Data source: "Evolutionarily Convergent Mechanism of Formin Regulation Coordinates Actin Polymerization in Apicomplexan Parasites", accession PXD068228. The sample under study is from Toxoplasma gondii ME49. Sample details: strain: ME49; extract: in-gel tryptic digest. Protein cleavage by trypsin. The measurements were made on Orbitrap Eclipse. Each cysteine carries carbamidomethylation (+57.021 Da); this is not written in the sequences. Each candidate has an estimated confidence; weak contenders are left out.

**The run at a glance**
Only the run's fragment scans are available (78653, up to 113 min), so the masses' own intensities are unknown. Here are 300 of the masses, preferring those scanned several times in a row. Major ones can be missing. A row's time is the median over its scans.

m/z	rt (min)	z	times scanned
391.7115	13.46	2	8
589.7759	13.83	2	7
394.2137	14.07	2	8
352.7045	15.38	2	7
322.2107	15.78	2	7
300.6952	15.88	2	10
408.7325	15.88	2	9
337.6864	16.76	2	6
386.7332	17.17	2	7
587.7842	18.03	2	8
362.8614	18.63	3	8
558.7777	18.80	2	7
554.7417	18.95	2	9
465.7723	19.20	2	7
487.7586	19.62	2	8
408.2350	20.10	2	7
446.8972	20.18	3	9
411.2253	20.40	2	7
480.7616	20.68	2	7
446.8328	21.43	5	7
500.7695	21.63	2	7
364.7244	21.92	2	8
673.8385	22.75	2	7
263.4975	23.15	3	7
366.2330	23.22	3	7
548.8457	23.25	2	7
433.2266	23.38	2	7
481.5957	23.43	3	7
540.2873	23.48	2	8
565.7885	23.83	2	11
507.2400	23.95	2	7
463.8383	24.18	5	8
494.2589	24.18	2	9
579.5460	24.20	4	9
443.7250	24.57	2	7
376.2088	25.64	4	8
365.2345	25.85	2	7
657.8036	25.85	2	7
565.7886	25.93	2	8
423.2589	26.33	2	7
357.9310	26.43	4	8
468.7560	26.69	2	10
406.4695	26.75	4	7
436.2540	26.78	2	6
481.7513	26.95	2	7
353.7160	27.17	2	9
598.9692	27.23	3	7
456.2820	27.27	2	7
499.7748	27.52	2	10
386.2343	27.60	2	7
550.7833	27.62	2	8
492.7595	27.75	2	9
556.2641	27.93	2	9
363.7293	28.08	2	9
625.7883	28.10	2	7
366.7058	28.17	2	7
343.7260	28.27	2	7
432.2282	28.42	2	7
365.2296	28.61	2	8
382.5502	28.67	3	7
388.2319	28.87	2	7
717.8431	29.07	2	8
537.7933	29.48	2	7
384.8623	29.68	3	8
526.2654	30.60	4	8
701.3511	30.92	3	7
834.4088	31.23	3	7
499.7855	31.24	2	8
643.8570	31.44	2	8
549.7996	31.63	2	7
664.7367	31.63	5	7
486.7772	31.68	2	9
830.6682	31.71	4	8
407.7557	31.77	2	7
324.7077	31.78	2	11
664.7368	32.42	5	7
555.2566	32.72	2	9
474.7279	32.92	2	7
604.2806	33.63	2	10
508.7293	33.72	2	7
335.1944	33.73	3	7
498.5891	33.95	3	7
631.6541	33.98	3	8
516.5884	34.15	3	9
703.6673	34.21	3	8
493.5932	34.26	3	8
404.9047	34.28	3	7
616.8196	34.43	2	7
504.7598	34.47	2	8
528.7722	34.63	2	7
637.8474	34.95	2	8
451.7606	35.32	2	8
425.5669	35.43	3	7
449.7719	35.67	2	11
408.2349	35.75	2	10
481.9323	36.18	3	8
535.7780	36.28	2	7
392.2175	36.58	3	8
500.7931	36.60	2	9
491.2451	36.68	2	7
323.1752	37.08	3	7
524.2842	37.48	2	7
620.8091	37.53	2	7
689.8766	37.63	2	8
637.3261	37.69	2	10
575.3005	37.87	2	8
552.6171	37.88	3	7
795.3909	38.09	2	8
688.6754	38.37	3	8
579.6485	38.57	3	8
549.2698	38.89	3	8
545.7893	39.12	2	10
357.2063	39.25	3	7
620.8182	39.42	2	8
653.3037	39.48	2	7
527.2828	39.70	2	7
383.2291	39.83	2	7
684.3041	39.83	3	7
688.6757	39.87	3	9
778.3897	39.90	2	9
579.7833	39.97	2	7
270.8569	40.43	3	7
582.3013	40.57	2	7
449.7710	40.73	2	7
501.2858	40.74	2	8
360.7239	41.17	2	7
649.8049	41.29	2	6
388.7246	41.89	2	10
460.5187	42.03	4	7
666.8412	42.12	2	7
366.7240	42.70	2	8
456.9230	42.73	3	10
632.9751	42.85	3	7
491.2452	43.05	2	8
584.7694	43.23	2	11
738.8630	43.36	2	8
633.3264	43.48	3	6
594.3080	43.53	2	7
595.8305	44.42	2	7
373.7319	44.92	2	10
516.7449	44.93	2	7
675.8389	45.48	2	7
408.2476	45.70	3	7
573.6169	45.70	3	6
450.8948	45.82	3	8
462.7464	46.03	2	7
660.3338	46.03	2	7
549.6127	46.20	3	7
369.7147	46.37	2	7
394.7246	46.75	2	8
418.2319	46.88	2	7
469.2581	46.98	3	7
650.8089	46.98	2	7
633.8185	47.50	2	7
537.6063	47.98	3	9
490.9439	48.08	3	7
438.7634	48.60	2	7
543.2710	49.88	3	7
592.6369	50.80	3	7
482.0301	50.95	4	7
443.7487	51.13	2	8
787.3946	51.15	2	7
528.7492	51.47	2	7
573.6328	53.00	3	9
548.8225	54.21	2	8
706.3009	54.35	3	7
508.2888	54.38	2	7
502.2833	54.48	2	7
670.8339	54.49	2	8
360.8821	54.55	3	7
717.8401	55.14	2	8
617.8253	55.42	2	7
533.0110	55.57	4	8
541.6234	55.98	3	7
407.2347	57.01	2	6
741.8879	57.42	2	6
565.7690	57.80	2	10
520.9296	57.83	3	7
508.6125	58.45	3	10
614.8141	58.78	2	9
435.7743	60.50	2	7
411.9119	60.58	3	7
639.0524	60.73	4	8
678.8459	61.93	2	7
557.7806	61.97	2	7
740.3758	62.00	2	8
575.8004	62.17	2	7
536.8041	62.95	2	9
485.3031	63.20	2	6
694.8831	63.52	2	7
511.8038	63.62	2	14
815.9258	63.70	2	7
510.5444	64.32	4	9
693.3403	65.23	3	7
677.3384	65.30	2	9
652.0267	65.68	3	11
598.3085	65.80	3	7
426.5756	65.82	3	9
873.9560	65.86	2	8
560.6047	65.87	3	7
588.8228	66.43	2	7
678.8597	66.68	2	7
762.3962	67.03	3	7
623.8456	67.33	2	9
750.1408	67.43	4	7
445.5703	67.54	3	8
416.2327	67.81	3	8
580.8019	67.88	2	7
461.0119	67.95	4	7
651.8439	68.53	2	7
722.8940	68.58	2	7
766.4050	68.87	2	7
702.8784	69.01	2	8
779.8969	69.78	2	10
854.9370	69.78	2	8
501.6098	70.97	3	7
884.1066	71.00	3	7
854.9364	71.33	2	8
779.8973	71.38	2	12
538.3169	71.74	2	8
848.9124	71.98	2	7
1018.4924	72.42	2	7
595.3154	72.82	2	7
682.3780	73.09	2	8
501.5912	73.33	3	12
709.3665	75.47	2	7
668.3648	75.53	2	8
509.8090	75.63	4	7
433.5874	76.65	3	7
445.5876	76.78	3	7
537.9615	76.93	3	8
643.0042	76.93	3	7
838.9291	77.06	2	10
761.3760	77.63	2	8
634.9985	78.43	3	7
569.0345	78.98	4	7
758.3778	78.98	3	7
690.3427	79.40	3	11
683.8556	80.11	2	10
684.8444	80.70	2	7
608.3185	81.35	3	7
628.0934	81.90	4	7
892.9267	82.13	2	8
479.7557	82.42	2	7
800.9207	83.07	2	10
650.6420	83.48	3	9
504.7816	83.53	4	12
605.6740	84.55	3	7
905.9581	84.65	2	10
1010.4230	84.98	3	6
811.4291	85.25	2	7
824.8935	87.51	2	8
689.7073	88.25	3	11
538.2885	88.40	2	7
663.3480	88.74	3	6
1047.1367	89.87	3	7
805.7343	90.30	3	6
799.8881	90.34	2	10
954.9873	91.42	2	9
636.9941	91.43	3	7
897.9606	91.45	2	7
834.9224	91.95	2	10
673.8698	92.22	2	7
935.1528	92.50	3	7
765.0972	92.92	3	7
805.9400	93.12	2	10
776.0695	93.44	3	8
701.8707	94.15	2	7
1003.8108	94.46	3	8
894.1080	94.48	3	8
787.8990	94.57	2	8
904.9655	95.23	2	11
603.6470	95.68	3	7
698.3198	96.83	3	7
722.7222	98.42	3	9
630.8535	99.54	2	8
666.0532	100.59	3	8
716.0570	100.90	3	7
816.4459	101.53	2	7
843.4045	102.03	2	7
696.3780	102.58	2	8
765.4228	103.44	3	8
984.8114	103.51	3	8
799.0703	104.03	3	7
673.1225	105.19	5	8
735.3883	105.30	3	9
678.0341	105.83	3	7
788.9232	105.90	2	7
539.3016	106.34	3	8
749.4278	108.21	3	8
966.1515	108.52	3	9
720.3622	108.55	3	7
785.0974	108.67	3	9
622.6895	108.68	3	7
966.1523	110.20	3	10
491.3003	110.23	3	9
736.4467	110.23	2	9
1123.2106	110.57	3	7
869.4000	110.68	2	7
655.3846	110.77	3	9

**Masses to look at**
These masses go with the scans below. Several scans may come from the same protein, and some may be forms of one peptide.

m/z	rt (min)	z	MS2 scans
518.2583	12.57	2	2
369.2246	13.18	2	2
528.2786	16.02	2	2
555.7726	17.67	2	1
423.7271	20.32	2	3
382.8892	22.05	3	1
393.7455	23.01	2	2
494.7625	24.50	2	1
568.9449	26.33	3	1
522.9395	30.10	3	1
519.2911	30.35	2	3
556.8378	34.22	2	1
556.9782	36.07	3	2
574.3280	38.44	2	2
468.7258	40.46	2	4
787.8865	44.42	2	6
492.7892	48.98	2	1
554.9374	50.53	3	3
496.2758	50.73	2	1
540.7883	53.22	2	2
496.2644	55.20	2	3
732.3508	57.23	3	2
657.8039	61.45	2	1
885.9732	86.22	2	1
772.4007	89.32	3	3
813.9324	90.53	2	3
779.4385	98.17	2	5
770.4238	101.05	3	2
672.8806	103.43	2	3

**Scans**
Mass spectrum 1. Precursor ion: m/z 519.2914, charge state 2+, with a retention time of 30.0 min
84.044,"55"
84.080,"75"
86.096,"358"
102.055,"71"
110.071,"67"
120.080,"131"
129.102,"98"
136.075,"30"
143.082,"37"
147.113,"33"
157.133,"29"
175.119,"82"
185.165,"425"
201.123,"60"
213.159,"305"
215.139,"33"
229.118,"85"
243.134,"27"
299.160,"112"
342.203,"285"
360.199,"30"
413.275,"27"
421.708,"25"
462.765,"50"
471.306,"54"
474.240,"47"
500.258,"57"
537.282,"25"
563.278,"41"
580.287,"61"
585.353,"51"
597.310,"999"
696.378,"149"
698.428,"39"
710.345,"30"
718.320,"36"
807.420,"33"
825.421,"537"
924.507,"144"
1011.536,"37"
Peaks accounted for:
- y1 +R, 175.119
- y5, 500.258
- y6 +P, 597.310
- y6++, 299.160
- y7 +V, 696.378
- y8 +E, 825.421
- b2 +IV, 213.159
- b3 +E, 342.203
- y6-NH3, 580.287
- a2, 185.165
- int VE-CO, 201.123
- int VE, 229.118
- imm E-H2O, 84.044
- imm L/I, 86.096
- imm E, 102.055
Call: IVEVPGGPNR (confidence 0.99)

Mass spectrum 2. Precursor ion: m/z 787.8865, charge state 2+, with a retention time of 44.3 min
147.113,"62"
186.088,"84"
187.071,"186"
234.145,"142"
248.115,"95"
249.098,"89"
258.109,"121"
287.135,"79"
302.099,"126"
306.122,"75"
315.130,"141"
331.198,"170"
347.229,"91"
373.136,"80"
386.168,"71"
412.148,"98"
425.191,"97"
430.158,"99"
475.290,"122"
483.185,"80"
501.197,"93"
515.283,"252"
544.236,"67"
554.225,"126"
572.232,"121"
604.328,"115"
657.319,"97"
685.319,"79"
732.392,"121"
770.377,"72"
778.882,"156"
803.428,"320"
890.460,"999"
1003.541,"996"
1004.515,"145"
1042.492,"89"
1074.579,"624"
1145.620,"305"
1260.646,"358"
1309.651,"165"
Peaks accounted for:
- y1 +K, 147.113
- y2 +S, 234.145
- y3 +L, 347.229
- y4 +Q, 475.290
- y5 +E, 604.328
- y6 +Q, 732.392
- y7 +A, 803.428
- y8 +S, 890.460
- y9 +L, 1003.541
- y10 +A, 1074.579
- y11 +A, 1145.620
- y12 +D, 1260.646
- b3 +GAG, 186.088
- b4 +E, 315.130
- b5 +D, 430.158
- b6 +A, 501.197
- b7 +A, 572.232
- b8 +L, 685.319
- b5-H2O, 412.148
- b6-H2O, 483.185
- b7-H2O, 554.225
- a4, 287.135
- a7, 544.236
- a8, 657.319
- prec-H2O++, 778.882
- int GE, 187.071
- int QE, 258.109
- int GED, 302.099
- int AGED, 373.136
- int QEQ, 386.168
Call: GAGEDAALSAQEQLSK (confidence 0.99)

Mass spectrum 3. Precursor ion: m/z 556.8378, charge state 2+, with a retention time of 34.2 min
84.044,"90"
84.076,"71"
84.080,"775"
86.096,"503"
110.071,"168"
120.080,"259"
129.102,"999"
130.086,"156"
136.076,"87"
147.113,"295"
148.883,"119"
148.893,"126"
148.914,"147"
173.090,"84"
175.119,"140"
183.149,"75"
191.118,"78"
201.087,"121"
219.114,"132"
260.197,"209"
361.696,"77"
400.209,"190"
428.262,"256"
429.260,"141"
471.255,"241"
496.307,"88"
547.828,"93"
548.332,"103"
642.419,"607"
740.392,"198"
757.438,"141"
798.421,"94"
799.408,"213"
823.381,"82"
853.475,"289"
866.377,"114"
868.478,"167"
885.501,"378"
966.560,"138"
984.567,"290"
Peaks accounted for:
- y1 +K, 147.113
- y2 +L, 260.197
- y6, 642.419
- y7 +D, 757.438
- y8 +Q, 885.501
- y9 +V, 984.567
- b4, 471.255
- b7 +PAT, 740.392
- b8 +L, 853.475
- b9 +L, 966.560
- y1-H2O, 129.102
- y1-NH3, 130.086
- y8-NH3, 868.478
- b7-H2O++, 361.696
- prec-H2O++, 547.828
- int AT, 173.090
- imm Q-NH3, 84.044
- imm K-NH3, 84.080
- imm L/I, 86.096
- prec-H2O++ M+1, 548.332
Call: KVQDPATLLK (confidence 0.99)

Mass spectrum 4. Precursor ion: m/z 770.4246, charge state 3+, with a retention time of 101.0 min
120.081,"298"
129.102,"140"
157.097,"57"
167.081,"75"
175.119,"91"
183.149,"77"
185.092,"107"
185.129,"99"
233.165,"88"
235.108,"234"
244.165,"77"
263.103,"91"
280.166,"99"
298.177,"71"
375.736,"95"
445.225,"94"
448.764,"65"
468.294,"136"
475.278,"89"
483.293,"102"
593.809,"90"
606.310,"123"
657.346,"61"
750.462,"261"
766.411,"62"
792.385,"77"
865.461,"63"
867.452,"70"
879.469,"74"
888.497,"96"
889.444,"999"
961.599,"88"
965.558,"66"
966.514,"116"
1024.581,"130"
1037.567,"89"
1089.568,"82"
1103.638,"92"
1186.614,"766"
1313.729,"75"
Peaks accounted for:
- y6, 606.310
- y7 +W, 792.385
- y8 +P, 889.444
- y8++, 445.225
- y10 +SI, 1089.568
- y11 +P, 1186.614
- y11++, 593.809
- b2 +IA, 185.129
- b5 +ANI, 483.293
- b11, 1024.581
- y1-H2O, 129.102
- int GV, 157.097
- int PS-H2O, 167.081
- int PS, 185.092
- int PSI-H2O, 280.166
- int PSI, 298.177
Call: IAANILAQTAGVPSIPWSGDSLK (confidence 0.90)

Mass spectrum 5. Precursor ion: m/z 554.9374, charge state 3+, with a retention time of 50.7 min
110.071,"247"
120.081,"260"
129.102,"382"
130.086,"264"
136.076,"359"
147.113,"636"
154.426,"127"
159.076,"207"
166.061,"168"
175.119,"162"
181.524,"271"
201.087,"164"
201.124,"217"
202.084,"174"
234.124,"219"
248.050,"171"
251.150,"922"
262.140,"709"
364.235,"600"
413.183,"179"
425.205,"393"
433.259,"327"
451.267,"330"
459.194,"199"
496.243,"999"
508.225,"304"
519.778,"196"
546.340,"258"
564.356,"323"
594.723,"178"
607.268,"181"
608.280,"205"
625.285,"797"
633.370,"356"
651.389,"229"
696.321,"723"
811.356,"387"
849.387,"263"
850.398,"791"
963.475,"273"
Peaks accounted for:
- y1 +K, 147.113
- y2 +D, 262.140
- y3 +Y, 425.205
- y4 +A, 496.243
- y5 +E, 625.285
- y6 +A, 696.321
- y7 +D, 811.356
- b2 +LH, 251.150
- b3 +L, 364.235
- b4 +S, 451.267
- b5 +L, 564.356
- b6 +S, 651.389
- y1-H2O, 129.102
- y1-NH3, 130.086
- y5-H2O, 607.268
- b4-H2O, 433.259
- b5-H2O, 546.340
- b6-H2O, 633.370
- int AE, 201.087
- int LS, 201.124
- int SN, 202.084
- imm H, 110.071
- imm Y, 136.076
Call: LHLSLSSNDAEAYDK (confidence 0.99)

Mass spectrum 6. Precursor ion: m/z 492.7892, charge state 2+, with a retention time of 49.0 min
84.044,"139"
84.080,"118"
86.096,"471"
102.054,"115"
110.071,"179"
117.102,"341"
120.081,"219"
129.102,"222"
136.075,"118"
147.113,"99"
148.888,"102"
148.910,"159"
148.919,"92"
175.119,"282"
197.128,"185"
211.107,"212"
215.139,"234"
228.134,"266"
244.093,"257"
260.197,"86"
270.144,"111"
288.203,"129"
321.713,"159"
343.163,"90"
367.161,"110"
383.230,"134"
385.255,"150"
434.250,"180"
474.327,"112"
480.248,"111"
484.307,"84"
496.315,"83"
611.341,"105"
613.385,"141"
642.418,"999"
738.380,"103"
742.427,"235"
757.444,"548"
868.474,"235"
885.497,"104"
Against scan 3, the neutral mass is about 128.10 Da lighter. Shared peaks include scan 3's y1, y2, y6, y7 and y8. Moved by the same mass: scan 3's b4 to 343.163 (b3 here).
Peaks accounted for:
- y1 +K, 147.113
- y2 +L, 260.197
- y4 +TL, 474.327
- y6 +PA, 642.418
- y6++, 321.713
- y7 +D, 757.444
- y8 +Q, 885.497
- b2 +VQ, 228.134
- b3 +D, 343.163
- y1-H2O, 129.102
- y8-NH3, 868.474
- y8-H2O++, 434.250
- b2-NH3, 211.107
- int TL-H2O, 197.128
- int TL, 215.139
- int QD, 244.093
- int PAT, 270.144
- int PATL, 383.230
- int PATLL, 496.315
- imm Q-NH3, 84.044
- imm K-NH3, 84.080
- imm L/I, 86.096
Call: VQDPATLLK (confidence 0.99)

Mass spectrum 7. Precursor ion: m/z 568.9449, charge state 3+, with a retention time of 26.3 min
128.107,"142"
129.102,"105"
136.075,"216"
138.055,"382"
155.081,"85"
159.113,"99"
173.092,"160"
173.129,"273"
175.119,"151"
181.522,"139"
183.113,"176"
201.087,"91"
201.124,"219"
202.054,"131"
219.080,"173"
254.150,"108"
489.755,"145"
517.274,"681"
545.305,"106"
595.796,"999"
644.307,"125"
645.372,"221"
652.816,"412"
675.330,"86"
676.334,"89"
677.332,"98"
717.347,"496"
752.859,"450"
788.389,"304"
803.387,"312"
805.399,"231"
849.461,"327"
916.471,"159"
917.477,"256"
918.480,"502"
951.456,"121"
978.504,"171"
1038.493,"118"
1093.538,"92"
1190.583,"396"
Peaks accounted for:
- y1 +R, 175.119
- y5, 517.274
- y6 +K, 645.372
- y8 +GF, 849.461
- y9 +E, 978.504
- y9++, 489.755
- y10 +D, 1093.538
- y11 +P, 1190.583
- y11++, 595.796
- y12++ +N, 652.816
- y13++ +E, 717.347
- y14++ +A, 752.859
- y15++ +T, 803.387
- b2 +VT, 201.124
- y12-NH3++, 644.307
- b2-H2O, 183.113
- b3-H2O, 254.150
- a2, 173.129
- int TA-H2O, 155.081
- int TA, 173.092
- int AE, 201.087
Call: VTAENPDEGFKPTSGR (confidence 0.99)

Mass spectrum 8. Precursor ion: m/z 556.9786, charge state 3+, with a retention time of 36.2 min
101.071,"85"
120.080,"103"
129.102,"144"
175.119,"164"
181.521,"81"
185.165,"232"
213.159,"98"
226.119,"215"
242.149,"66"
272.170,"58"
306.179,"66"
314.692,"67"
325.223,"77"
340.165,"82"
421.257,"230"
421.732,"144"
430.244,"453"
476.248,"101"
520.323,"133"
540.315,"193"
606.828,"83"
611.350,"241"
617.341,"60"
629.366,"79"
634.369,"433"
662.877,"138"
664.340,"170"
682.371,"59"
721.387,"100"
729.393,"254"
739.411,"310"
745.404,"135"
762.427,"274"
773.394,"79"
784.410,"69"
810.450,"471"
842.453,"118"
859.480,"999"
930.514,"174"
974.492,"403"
Peaks accounted for:
- y1 +R, 175.119
- y3 +FV, 421.257
- y4 +V, 520.323
- y5 +N, 634.369
- y6 +Q, 762.427
- y7 +P, 859.480
- y7++, 430.244
- y8 +A, 930.514
- b3 +KPV, 325.223
- b5 +SQ, 540.315
- b6 +A, 611.350
- b6++, 306.179
- b7 +Q, 739.411
- b8 +A, 810.450
- y5-NH3, 617.341
- y6-NH3, 745.404
- y7-NH3, 842.453
- y7-NH3++, 421.732
- y12-NH3++, 664.340
- int PQ, 226.119
- int PQN, 340.165
- imm Q, 101.071
- imm F, 120.080
Call: KPVSQAQAPQNVFVR (confidence 0.99)

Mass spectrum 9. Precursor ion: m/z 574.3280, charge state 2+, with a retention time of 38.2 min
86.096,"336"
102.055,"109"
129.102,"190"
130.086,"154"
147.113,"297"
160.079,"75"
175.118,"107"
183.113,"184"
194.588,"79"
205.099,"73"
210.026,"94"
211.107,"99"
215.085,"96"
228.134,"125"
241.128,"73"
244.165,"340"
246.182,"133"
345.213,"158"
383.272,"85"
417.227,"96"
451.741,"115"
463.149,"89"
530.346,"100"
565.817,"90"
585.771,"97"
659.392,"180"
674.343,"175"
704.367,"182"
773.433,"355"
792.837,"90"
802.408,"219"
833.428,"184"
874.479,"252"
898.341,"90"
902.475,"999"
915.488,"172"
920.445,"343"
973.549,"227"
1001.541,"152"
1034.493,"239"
Peaks accounted for:
- y1 +K, 147.113
- y2 +V, 246.182
- b3 +RLI, 383.272
- b4 +F, 530.346
- b5 +E, 659.392
- b6 +N, 773.433
- b7 +E, 902.475
- b7++, 451.741
- b8 +V, 1001.541
- y1-H2O, 129.102
- y1-NH3, 130.086
- a7, 874.479
- a8, 973.549
- prec-NH3++, 565.817
- imm L/I, 86.096
- imm E, 102.055
Call: RLIFENEVK (confidence 0.99)

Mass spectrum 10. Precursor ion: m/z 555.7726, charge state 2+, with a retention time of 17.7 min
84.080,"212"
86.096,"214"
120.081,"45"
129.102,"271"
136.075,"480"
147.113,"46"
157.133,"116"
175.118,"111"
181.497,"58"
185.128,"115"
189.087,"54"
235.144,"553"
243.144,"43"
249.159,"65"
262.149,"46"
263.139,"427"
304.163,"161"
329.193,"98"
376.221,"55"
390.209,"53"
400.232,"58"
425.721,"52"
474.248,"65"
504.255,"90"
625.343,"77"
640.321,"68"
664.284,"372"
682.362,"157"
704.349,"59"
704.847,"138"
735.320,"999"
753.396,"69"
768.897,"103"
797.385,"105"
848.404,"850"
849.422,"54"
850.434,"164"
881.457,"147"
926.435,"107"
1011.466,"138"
Peaks accounted for:
- y1 +R, 175.118
- y4 +SGA, 390.209
- y5 +N, 504.255
- y6 +C, 664.284
- y7 +A, 735.320
- y8 +I, 848.404
- y9 +Y, 1011.466
- b2 +VY, 263.139
- b3 +I, 376.221
- a2, 235.144
- int IA-CO, 157.133
- int IA, 185.128
- imm L/I, 86.096
- imm Y, 136.075
Call: VYIACNSGAR (confidence 0.99)

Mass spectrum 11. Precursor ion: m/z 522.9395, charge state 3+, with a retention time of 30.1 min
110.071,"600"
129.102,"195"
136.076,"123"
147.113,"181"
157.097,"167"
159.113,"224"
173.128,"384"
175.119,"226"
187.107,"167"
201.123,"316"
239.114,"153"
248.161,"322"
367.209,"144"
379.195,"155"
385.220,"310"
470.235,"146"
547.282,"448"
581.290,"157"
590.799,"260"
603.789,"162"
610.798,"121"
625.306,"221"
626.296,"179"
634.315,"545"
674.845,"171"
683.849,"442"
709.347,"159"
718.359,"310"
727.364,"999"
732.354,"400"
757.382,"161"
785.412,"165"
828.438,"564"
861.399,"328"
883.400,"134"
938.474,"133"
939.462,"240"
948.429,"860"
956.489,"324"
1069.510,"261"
Peaks accounted for:
- y1 +K, 147.113
- y2 +T, 248.161
- y3 +H, 385.220
- y7, 828.438
- y8 +Q, 956.489
- y9++ +H, 547.282
- y10++ +S, 590.799
- y11++ +S, 634.315
- y12++ +V, 683.849
- y13++ +S, 727.364
- b2 +LS, 201.123
- b10, 1069.510
- y1-H2O, 129.102
- y3-H2O, 367.209
- y8-NH3, 939.462
- y8-NH3++, 470.235
- y11-H2O++, 625.306
- y12-H2O++, 674.845
- y13-H2O++, 718.359
- a2, 173.128
- int SV-CO, 159.113
- int SV, 187.107
- int HT, 239.114
- imm H, 110.071
Call: LSVSSHQGSWLHTK (confidence 0.99)

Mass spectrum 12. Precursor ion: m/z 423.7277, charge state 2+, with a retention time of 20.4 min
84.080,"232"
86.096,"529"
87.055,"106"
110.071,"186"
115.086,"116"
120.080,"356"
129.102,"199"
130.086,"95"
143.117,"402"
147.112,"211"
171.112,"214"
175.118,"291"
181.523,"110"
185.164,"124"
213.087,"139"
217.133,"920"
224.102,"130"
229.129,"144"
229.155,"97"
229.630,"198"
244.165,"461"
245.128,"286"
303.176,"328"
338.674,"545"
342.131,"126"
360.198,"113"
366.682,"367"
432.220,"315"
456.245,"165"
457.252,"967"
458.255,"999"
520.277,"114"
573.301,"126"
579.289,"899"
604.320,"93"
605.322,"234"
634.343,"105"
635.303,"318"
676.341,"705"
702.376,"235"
Peaks accounted for:
- y1 +R, 175.118
- y2 +Q, 303.176
- y3 +E, 432.220
- y4 +F, 579.289
- y5 +P, 676.341
- y5++, 338.674
- b2 +VA, 171.112
- a2, 143.117
- imm F, 120.080
Call: VAPFEQR (confidence 0.99)

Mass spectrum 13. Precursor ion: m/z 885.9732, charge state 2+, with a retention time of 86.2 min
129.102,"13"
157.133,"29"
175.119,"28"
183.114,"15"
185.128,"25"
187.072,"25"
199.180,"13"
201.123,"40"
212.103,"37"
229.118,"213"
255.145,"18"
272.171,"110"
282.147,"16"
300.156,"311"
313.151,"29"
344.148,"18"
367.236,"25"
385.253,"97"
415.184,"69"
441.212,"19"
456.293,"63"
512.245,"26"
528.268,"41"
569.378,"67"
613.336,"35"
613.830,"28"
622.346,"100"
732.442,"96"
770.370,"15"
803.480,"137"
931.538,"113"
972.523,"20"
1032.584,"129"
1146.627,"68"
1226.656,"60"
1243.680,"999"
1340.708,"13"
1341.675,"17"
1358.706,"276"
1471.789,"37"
Peaks accounted for:
- y1 +R, 175.119
- y2 +P, 272.171
- y3 +L, 385.253
- y4 +A, 456.293
- y5 +L, 569.378
- y6 +Y, 732.442
- y7 +A, 803.480
- y8 +Q, 931.538
- y9 +T, 1032.584
- y10 +N, 1146.627
- y11 +P, 1243.680
- y11++, 622.346
- y12 +D, 1358.706
- y13 +L, 1471.789
- b2 +LD, 229.118
- b3 +A, 300.156
- b5 +LD, 528.268
- y2-NH3, 255.145
- y11-NH3, 1226.656
- y11-H2O++, 613.336
- y11-NH3++, 613.830
- y12-H2O, 1340.708
- y12-NH3, 1341.675
- b3-H2O, 282.147
- a2, 201.123
- int AL-CO, 157.133
- int AL, 185.128
- int DA, 187.072
- int PN, 212.103
- int PNT, 313.151
- int DALD, 415.184
- int PNTQ, 441.212
- int PNTQA, 512.245
Call: LDALDPNTQAYLALPR (confidence 0.99)

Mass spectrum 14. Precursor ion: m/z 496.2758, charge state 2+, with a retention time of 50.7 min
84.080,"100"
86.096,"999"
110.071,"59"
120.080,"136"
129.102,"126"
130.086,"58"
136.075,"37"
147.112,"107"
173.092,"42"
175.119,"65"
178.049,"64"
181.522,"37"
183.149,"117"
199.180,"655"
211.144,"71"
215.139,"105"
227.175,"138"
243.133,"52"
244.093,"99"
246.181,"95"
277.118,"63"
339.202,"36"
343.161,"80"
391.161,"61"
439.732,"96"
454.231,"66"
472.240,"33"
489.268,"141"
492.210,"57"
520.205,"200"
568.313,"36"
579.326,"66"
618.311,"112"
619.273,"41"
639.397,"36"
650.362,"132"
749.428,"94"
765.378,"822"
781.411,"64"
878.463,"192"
Compared with scan 9, this peptide measures about 156.10 Da lighter. Shared peaks include scan 9's y1 and y2. Shifted by that mass: scan 9's b3 to 227.175 (b2 here).
Peaks accounted for:
- y1 +K, 147.112
- y2 +V, 246.181
- y4 +NE, 489.268
- y5 +E, 618.311
- y6 +F, 765.378
- y7 +I, 878.463
- y7++, 439.732
- b2 +LI, 227.175
- y1-H2O, 129.102
- y1-NH3, 130.086
- y4-NH3, 472.240
- a2, 199.180
- int EN, 244.093
- int FE, 277.118
- int NEV, 343.161
- int FEN, 391.161
- int FENE, 520.205
- imm K-NH3, 84.080
- imm L/I, 86.096
- imm F, 120.080
Call: LIFENEVK (confidence 0.99)

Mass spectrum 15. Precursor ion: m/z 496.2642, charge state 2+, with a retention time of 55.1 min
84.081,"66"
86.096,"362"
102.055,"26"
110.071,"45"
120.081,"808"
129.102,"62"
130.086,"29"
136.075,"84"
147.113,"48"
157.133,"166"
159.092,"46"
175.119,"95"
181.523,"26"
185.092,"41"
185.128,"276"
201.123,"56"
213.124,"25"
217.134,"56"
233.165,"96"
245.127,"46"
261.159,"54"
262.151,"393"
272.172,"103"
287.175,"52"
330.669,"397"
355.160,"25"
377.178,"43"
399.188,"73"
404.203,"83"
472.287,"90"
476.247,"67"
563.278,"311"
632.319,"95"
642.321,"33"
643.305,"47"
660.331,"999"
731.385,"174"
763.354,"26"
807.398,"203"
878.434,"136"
Peaks accounted for:
- y1 +R, 175.119
- y2 +S, 262.151
- y3 +D, 377.178
- y4 +V, 476.247
- y5 +S, 563.278
- y6 +P, 660.331
- y6++, 330.669
- y7 +F, 807.398
- y7++, 404.203
- y8 +A, 878.434
- b2 +LA, 185.128
- y2-NH3, 245.127
- y6-H2O, 642.321
- y6-NH3, 643.305
- a2, 157.133
- int PS, 185.092
- int PSVD, 399.188
- imm L/I, 86.096
- imm F, 120.081
Call: LAFPSVDSR (confidence 0.99)

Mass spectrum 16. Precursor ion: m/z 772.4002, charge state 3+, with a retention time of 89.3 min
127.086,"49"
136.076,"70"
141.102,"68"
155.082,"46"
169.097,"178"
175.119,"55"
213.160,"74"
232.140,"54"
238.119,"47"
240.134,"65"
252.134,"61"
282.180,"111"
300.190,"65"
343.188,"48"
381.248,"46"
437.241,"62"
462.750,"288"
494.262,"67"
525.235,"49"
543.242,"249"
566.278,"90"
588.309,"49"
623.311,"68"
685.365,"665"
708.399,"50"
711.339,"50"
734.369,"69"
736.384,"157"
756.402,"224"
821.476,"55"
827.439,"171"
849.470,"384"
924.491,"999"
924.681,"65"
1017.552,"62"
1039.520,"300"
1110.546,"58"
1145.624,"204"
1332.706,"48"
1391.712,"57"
Peaks accounted for:
- y1 +R, 175.119
- y2 +G, 232.140
- y5 +NLE, 588.309
- y6 +P, 685.365
- y6++, 343.188
- y7 +A, 756.402
- y8 +A, 827.439
- y9 +P, 924.491
- y9++, 462.750
- y10 +D, 1039.520
- y11 +A, 1110.546
- b2 +GP, 155.082
- b3 +P, 252.134
- b5 +IE, 494.262
- b6 +E, 623.311
- b7 +L, 736.384
- b8 +L, 849.470
- b10 +PA, 1017.552
- b14, 1391.712
- a2, 127.086
- a8, 821.476
- int PA-CO, 141.102
- int PA, 169.097
- int PAA, 240.134
- int LPA, 282.180
- int PPIE, 437.241
- int PASTAD, 543.242
Call: GPPIEELLPASTADPAAPNLEGR (confidence 0.99)

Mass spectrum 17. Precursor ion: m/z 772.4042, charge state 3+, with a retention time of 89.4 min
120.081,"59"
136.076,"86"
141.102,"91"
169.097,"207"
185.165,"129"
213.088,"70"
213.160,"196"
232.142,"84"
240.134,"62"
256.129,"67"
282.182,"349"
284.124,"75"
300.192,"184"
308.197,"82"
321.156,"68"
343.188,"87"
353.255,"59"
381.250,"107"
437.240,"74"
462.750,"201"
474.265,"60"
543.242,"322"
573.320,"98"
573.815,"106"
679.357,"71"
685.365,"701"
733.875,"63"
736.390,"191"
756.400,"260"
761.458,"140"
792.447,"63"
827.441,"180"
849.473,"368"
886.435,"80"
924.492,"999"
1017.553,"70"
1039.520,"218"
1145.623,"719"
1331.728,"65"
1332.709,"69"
The same precursor as scan 16 and at about the same time. The peaks in common include that scan's y2, y6, y6++, y7, y8, y9, y9++ and y10.
Peaks accounted for:
- y2 +GR, 232.142
- y4 +LE, 474.265
- y6 +PN, 685.365
- y6++, 343.188
- y7 +A, 756.400
- y8 +A, 827.441
- y9 +P, 924.492
- y9++, 462.750
- y10 +D, 1039.520
- y15++, 733.875
- b7, 736.390
- b8 +L, 849.473
- b10 +PA, 1017.553
- int PA-CO, 141.102
- int PA, 169.097
- int DP, 213.088
- int PAA, 240.134
- int PAS, 256.129
- int LPA, 282.182
- int ADP, 284.124
- int PPI, 308.197
- int PPIE, 437.240
- int PASTAD, 543.242
Call: GPPIEELLPASTADPAAPNLEGR (confidence 0.90)

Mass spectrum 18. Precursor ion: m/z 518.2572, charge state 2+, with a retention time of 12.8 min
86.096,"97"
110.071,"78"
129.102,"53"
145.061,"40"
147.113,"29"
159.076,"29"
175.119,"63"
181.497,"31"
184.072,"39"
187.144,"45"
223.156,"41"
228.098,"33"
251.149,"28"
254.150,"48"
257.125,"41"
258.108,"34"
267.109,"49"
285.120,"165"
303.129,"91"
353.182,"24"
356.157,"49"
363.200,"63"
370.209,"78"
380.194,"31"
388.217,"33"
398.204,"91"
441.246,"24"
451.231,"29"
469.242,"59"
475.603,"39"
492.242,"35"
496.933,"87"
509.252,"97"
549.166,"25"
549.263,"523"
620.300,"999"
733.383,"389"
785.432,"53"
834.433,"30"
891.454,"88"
Peaks accounted for:
- y1 +R, 175.119
- y3 +TS, 363.200
- y4 +E, 492.242
- y5 +G, 549.263
- y6 +A, 620.300
- y7 +I, 733.383
- y8 +T, 834.433
- y9 +G, 891.454
- b2 +GS, 145.061
- b4 +GT, 303.129
- b3-H2O, 184.072
- b4-H2O, 285.120
- b5-H2O, 398.204
- b6-H2O, 469.242
- prec-H2O++, 509.252
- int GT, 159.076
- int AGE, 258.108
- imm L/I, 86.096
Call: GSGTIAGETSR (confidence 0.99)

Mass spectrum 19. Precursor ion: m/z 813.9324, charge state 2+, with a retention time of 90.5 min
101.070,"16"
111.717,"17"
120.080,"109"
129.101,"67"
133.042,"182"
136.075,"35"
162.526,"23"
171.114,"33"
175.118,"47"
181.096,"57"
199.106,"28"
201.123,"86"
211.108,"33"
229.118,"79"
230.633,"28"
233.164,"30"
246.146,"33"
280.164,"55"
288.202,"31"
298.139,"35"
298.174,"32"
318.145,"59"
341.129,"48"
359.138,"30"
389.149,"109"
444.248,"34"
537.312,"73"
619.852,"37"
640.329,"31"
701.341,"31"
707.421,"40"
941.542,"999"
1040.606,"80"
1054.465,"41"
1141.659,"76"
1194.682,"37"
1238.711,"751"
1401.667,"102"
Peaks accounted for:
- y1 +R, 175.118
- y8, 941.542
- y9 +V, 1040.606
- y10 +T, 1141.659
- y11 +P, 1238.711
- y11++, 619.852
- b2 +DL, 229.118
- b3 +C, 389.149
- b2-H2O, 211.108
- a2, 201.123
- int PT-CO, 171.114
- int PT-H2O, 181.096
- int PT, 199.106
- int PTV-H2O, 280.164
- int PTV, 298.174
- int CPT-H2O, 341.129
- int CPT, 359.138
- imm C(cam), 133.042
Call: DLCPTVPSLIELNR (confidence 0.90)

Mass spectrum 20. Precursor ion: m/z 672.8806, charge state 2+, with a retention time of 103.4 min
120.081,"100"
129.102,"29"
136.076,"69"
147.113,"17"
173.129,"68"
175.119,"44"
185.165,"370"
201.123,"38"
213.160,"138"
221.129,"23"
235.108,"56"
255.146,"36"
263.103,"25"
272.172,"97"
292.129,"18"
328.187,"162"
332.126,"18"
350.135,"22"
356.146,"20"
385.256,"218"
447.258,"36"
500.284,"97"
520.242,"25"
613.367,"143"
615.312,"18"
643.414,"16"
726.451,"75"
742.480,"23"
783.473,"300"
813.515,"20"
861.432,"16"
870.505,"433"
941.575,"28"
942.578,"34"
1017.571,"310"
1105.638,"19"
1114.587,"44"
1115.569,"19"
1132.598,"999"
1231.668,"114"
Peaks accounted for:
- y1 +R, 175.119
- y2 +P, 272.172
- y3 +L, 385.256
- y4 +D, 500.284
- y5 +L, 613.367
- y6 +L, 726.451
- y7 +G, 783.473
- y8 +S, 870.505
- y9 +F, 1017.571
- y10 +D, 1132.598
- y11 +V, 1231.668
- b2 +IV, 213.160
- b3 +D, 328.187
- y2-NH3, 255.146
- y10-H2O, 1114.587
- y10-NH3, 1115.569
- a2, 185.165
- int FS, 235.108
- int DF, 263.103
- int FSG, 292.129
- int DFS-H2O, 332.126
- int DFS, 350.135
- imm F, 120.081
Call: IVDFSGLLDLPR (confidence 0.99)

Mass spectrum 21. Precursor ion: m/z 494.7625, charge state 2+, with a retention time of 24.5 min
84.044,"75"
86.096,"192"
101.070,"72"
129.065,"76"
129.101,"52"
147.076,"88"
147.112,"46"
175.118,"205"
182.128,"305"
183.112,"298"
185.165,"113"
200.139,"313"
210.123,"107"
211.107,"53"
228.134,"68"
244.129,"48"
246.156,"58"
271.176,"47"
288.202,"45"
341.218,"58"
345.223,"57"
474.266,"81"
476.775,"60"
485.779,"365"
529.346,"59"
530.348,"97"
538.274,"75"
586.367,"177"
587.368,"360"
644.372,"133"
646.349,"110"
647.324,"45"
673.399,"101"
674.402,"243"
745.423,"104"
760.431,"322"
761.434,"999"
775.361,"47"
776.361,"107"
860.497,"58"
Peaks accounted for:
- y1 +R, 175.118
- y2 +I, 288.202
- y3 +G, 345.223
- y5 +GK, 530.348
- y6 +G, 587.368
- y7 +G, 644.372
- y2-NH3, 271.176
- imm E-H2O, 84.044
- imm L/I, 86.096
Call: ASEGGGGKGIR (confidence 0.99)

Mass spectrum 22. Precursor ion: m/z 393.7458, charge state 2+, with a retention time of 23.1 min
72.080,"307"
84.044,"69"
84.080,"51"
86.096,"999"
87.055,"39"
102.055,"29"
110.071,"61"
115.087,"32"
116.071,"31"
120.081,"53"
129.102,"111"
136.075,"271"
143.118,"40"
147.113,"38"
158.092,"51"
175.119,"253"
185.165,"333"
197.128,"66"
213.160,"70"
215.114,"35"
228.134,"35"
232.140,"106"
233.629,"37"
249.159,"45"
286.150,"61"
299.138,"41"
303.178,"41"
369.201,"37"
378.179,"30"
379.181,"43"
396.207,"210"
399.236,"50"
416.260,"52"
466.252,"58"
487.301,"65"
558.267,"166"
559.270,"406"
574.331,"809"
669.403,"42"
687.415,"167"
Peaks accounted for:
- y1 +R, 175.119
- y2 +Q, 303.178
- y3 +L, 416.260
- y4 +A, 487.301
- y5 +S, 574.331
- y6 +L, 687.415
- b2 +VL, 213.160
- y1-NH3, 158.092
- y2-NH3, 286.150
- y3-NH3, 399.236
- y6-H2O, 669.403
- a2, 185.165
- imm V, 72.080
- imm Q-NH3, 84.044
- imm L/I, 86.096
Call: VLSALQR (confidence 0.99)

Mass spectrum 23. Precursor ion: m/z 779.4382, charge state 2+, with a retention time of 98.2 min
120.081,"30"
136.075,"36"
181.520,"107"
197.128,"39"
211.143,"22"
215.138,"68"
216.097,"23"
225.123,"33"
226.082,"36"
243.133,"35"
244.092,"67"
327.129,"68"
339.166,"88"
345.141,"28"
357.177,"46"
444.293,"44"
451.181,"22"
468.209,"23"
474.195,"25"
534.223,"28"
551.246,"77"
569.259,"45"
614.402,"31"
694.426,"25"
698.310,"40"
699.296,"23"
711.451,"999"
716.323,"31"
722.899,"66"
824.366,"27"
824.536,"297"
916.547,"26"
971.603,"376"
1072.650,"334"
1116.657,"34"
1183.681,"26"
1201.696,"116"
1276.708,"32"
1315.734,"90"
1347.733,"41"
Peaks accounted for:
- y4, 444.293
- y6 +GL, 614.402
- y7 +P, 711.451
- y8 +L, 824.536
- y9 +F, 971.603
- y10 +T, 1072.650
- y11 +E, 1201.696
- y12 +N, 1315.734
- b2 +EL, 243.133
- b3 +N, 357.177
- y7-NH3, 694.426
- y11-H2O, 1183.681
- b2-H2O, 225.123
- b3-H2O, 339.166
- b4-H2O, 468.209
- b5-H2O, 569.259
- b6-H2O, 716.323
- a2, 215.138
- int LP, 211.143
- int NE-CO, 216.097
- int NE-H2O, 226.082
- int NE, 244.092
- int NET-H2O, 327.129
- int NET, 345.141
- imm F, 120.081
Call: ELNETFLPGLGVLR (confidence 0.99)

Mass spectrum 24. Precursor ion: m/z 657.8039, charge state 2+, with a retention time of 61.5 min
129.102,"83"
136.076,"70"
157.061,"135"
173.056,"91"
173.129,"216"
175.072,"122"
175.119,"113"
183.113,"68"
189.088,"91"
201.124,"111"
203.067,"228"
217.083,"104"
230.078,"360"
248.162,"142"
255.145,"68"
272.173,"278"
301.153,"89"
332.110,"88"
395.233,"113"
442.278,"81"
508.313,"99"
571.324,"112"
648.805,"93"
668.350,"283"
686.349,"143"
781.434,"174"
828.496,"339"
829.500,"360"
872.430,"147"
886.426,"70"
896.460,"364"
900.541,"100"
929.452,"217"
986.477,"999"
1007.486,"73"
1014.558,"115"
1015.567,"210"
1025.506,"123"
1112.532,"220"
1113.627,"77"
Peaks accounted for:
- y1 +R, 175.119
- y2 +P, 272.173
- y4 +AV, 442.278
- y5 +E, 571.324
- y6 +D, 686.349
- y7 +W, 872.430
- y8 +G, 929.452
- y9 +G, 986.477
- b2 +DG, 173.056
- b3 +G, 230.078
- y2-NH3, 255.145
- prec-H2O++, 648.805
Call: DGGVGGWDEAVPR (confidence 0.90)

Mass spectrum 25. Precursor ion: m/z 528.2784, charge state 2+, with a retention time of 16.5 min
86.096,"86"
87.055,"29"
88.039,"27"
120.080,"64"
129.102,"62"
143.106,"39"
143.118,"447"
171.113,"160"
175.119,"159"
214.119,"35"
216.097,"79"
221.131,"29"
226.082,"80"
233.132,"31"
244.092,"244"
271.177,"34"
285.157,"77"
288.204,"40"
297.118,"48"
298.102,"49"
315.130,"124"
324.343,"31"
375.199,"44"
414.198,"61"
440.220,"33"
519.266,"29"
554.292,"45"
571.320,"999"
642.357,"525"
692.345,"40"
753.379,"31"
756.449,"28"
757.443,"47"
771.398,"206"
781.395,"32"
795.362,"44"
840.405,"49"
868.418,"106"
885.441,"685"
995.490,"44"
Peaks accounted for:
- y1 +R, 175.119
- y3 +AE, 375.199
- y5 +PV, 571.320
- y6 +A, 642.357
- y7 +E, 771.398
- y8 +N, 885.441
- b2 +AV, 171.113
- b3 +N, 285.157
- b4 +E, 414.198
- y5-NH3, 554.292
- y8-NH3, 868.418
- a2, 143.118
- int VN, 214.119
- int NE-CO, 216.097
- int NE-H2O, 226.082
- int NE, 244.092
- int NEA-H2O, 297.118
- int NEA, 315.130
- imm N, 87.055
Call: AVNEAPVAER (confidence 0.99)

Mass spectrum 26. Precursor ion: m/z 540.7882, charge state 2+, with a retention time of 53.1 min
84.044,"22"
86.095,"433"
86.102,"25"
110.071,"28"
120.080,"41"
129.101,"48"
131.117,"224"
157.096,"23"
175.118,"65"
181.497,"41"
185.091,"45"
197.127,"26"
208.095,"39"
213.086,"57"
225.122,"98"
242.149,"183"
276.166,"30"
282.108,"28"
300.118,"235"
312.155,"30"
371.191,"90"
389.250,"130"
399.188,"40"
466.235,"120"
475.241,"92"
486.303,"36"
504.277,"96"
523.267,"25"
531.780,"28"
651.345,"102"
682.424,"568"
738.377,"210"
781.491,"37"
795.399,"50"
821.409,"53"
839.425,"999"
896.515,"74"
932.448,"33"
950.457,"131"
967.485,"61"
Peaks accounted for:
- y1 +R, 175.118
- y2 +T, 276.166
- y3 +L, 389.250
- y4 +D, 504.277
- y5 +F, 651.345
- y6 +S, 738.377
- y7 +T, 839.425
- y8 +Q, 967.485
- b2 +LQ, 242.149
- y7-H2O, 821.409
- y8-NH3, 950.457
- y8-H2O++, 475.241
- b2-NH3, 225.122
- prec-H2O++, 531.780
- imm Q-NH3, 84.044
- imm L/I, 86.095
- imm F, 120.080
Call: LQTSFDLTR (confidence 0.99)
Probable co-eluting peptide: SPDVPVPLTR, 2+, precursor 540.81. Ions: b2 185.091, b3 300.118, b4 399.188, y4 486.303, y6 682.424, y7 781.491, y8 896.515

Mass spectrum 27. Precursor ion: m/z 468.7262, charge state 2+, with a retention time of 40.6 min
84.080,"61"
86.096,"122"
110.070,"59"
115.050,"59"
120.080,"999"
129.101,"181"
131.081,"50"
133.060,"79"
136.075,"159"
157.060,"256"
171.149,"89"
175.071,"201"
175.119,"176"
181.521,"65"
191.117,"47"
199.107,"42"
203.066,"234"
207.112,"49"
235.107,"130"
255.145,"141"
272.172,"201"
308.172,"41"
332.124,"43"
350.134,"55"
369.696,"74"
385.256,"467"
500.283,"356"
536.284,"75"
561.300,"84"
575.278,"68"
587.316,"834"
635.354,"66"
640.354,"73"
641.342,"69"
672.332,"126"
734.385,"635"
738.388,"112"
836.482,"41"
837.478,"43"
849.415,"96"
Peaks accounted for:
- y1 +R, 175.119
- y2 +P, 272.172
- y3 +L, 385.256
- y4 +D, 500.283
- y5 +S, 587.316
- y6 +F, 734.385
- y7 +D, 849.415
- b2 +SD, 203.066
- b3 +F, 350.134
- y2-NH3, 255.145
- b3-H2O, 332.124
- a2, 175.071
- int FS-CO, 207.112
- int FS, 235.107
- imm L/I, 86.096
- imm F, 120.080
Call: SDFSDLPR (confidence 0.99)

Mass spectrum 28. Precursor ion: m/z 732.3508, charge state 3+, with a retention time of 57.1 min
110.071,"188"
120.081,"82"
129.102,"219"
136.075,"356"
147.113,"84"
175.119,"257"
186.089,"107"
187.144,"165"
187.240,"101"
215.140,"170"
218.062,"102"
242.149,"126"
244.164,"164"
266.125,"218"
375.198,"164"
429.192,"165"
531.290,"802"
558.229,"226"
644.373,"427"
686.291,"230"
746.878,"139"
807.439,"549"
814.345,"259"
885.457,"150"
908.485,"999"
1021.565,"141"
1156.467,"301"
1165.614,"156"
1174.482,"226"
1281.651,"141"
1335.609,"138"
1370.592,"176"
Peaks accounted for:
- y1 +R, 175.119
- y3 +AE, 375.198
- y5 +GV, 531.290
- y6 +L, 644.373
- y7 +Y, 807.439
- y8 +T, 908.485
- y9 +L, 1021.565
- y11 +GS, 1165.614
- b2 +HQ, 266.125
- b3 +Y, 429.192
- b4 +E, 558.229
- b5 +Q, 686.291
- b6 +Q, 814.345
- b10, 1174.482
- y14-NH3++, 746.878
- b10-H2O, 1156.467
- b12-H2O, 1370.592
- int LT-CO, 187.144
- int LT, 215.140
- imm H, 110.071
- imm Y, 136.075
Call: HQYEQQTDGSLTYLGVAER (confidence 0.99)

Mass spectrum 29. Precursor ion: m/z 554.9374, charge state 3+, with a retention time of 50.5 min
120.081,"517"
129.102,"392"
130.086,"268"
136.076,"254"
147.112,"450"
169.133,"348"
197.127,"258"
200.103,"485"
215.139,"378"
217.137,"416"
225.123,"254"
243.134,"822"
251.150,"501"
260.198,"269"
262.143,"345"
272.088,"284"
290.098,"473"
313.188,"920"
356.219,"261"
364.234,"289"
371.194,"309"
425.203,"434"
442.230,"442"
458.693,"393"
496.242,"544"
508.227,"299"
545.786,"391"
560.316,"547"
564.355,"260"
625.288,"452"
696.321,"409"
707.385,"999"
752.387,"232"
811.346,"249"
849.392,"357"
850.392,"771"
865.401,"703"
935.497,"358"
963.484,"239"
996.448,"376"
Same precursor as scan 5 and at about the same time. Shared peaks include that scan's b5, y1, y2, y3, y4, y5, y6 and y7.
Peaks accounted for:
- y1 +K, 147.112
- y2 +D, 262.143
- y3 +Y, 425.203
- y4 +A, 496.242
- y5 +E, 625.288
- y6 +A, 696.321
- y7 +D, 811.346
- b2 +LH, 251.150
- b3 +L, 364.234
- b5 +SL, 564.355
- y1-H2O, 129.102
- y1-NH3, 130.086
- imm Y, 136.076
Call: LHLSLSSNDAEAYDK (confidence 0.99)

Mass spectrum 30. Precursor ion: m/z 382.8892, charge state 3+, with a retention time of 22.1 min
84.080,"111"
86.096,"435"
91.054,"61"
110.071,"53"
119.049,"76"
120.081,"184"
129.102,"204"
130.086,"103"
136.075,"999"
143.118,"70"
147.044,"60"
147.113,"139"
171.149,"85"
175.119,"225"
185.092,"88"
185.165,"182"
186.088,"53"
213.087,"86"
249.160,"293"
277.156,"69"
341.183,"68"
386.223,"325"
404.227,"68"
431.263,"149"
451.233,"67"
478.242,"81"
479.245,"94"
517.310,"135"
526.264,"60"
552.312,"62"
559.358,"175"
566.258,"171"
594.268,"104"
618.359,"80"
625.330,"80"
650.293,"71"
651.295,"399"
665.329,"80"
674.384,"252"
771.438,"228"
Peaks accounted for:
- y1 +K, 147.113
- y4 +GQV, 431.263
- y5 +K, 559.358
- y6 +D, 674.384
- y7 +P, 771.438
- y7++, 386.223
- b2 +YL, 277.156
- y1-H2O, 129.102
- y1-NH3, 130.086
- a2, 249.160
- int PD-CO, 185.092
- int GQ, 186.088
- int PD, 213.087
- int PDK, 341.183
- int PDKGQ, 526.264
- int PDKGQV, 625.330
- imm K-NH3, 84.080
- imm L/I, 86.096
- imm Y, 136.075
Call: YLVPDKGQVK (confidence 0.99)

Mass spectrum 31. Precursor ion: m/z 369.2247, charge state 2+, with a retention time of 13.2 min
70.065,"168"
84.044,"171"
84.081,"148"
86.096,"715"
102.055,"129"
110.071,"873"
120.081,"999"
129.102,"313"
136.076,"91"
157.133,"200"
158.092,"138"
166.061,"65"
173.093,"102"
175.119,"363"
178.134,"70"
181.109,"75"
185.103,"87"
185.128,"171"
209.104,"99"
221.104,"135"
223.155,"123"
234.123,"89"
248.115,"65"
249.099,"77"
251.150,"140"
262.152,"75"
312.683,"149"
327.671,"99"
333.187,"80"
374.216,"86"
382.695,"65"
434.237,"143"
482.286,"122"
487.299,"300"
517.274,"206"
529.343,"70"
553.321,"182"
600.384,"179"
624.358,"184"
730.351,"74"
Peaks accounted for:
- y1 +R, 175.119
- y4 +LHG, 482.286
- y5 +A, 553.321
- y6 +A, 624.358
- y6++, 312.683
- b2 +LA, 185.128
- y1-NH3, 158.092
- a2, 157.133
- int LH-CO, 223.155
- int LH, 251.150
- imm L/I, 86.096
- imm H, 110.071
Call: LAALHGR (confidence 0.90)

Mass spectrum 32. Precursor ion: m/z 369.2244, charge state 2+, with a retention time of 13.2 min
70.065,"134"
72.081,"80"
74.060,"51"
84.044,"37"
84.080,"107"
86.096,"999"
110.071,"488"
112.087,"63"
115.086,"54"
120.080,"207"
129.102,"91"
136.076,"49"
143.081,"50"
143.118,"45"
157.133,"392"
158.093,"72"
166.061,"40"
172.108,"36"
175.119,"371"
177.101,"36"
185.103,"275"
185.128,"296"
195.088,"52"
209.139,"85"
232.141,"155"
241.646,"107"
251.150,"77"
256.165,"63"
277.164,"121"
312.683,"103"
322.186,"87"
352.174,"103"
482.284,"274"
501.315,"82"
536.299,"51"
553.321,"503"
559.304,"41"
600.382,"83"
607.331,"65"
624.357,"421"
Same precursor as scan 31 and at about the same time. The peaks in common include that scan's b2, y1, y4, y5, y6 and y6++.
Peaks accounted for:
- y1 +R, 175.119
- y2 +G, 232.141
- y4 +LH, 482.284
- y4++, 241.646
- y5 +A, 553.321
- y5++, 277.164
- y6 +A, 624.357
- y6++, 312.683
- b2 +LA, 185.128
- b3 +A, 256.165
- y1-NH3, 158.093
- y3-NH3, 352.174
- y5-NH3, 536.299
- y6-NH3, 607.331
- a2, 157.133
- int AA-CO, 115.086
- int AA, 143.081
- int HG, 195.088
- int LH, 251.150
- int ALH, 322.186
- imm L/I, 86.096
- imm H, 110.071
- imm R-NH3, 112.087
Call: LAALHGR (confidence 0.98)

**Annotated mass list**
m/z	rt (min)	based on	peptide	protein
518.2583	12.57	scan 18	GSGTIAGETSR	ACC1
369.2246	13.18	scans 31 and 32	LAALHGR	ACC1
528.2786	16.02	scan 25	AVNEAPVAER	KHDC4/BBP-like KH-domain type I domain-containing protein (A0A125YPV2)
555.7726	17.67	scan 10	VYIACNSGAR	ACC1
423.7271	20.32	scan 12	VAPFEQR	ACC1
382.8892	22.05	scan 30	YLVPDKGQVK	ACC1
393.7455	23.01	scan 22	VLSALQR	ACC1
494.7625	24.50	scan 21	ASEGGGGKGIR	ACC1
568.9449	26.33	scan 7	VTAENPDEGFKPTSGR	ACC1
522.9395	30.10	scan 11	LSVSSHQGSWLHTK	ACC1
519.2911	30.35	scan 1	IVEVPGGPNR	ACC1
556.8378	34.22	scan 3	KVQDPATLLK	ACC1
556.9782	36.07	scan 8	KPVSQAQAPQNVFVR	ACC1
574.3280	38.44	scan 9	RLIFENEVK	ACC1
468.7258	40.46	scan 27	SDFSDLPR	ACC1
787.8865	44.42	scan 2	GAGEDAALSAQEQLSK	KHDC4/BBP-like KH-domain type I domain-containing protein (A0A125YPV2)
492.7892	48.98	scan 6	VQDPATLLK	ACC1
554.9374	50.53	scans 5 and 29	LHLSLSSNDAEAYDK	KHDC4/BBP-like KH-domain type I domain-containing protein (A0A125YPV2)
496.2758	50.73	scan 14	LIFENEVK	ACC1
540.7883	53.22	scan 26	LQTSFDLTR	ACC1
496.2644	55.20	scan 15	LAFPSVDSR	ACC1
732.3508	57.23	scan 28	HQYEQQTDGSLTYLGVAER	KHDC4/BBP-like KH-domain type I domain-containing protein (A0A125YPV2)
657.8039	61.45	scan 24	DGGVGGWDEAVPR	ACC1
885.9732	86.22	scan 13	LDALDPNTQAYLALPR	ACC1
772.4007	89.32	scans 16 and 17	GPPIEELLPASTADPAAPNLEGR	KHDC4/BBP-like KH-domain type I domain-containing protein (A0A125YPV2)
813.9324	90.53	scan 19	DLCPTVPSLIELNR	ACC1
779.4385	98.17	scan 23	ELNETFLPGLGVLR	KHDC4/BBP-like KH-domain type I domain-containing protein (A0A125YPV2)
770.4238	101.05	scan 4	IAANILAQTAGVPSIPWSGDSLK	ACC1
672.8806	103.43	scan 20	IVDFSGLLDLPR	ACC1

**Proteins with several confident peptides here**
- Scans 1, 3, 4, 6, 7, 8, 9, 10, 11, 12, 13, 14, 15, 18, 19, 20, 21, 22, 24, 26, 27, 30, 31 and 32: 23 peptides of Acetyl-CoA carboxylase ACC1 (ACC1, S8FE00). These scans cover residues 397-406, 466-488, 528-538, 727-742, 870-876, 986-995, 1050-1061, 1114-1122, 1167-1176, 1221-1227, 1245-1251, 1488-1526, 1558-1589, 1701-1714, 1908-1920, 2006-2015 and 2093-2103 of its 2612 residues.
- Scans 2, 5, 16, 17, 23, 25, 28 and 29: 6 peptides of KHDC4/BBP-like KH-domain type I domain-containing protein (TGME49_226320, A0A125YPV2). These scans cover residues 85-100, 199-212, 220-242, 323-347 and 383-401 of its 720 residues.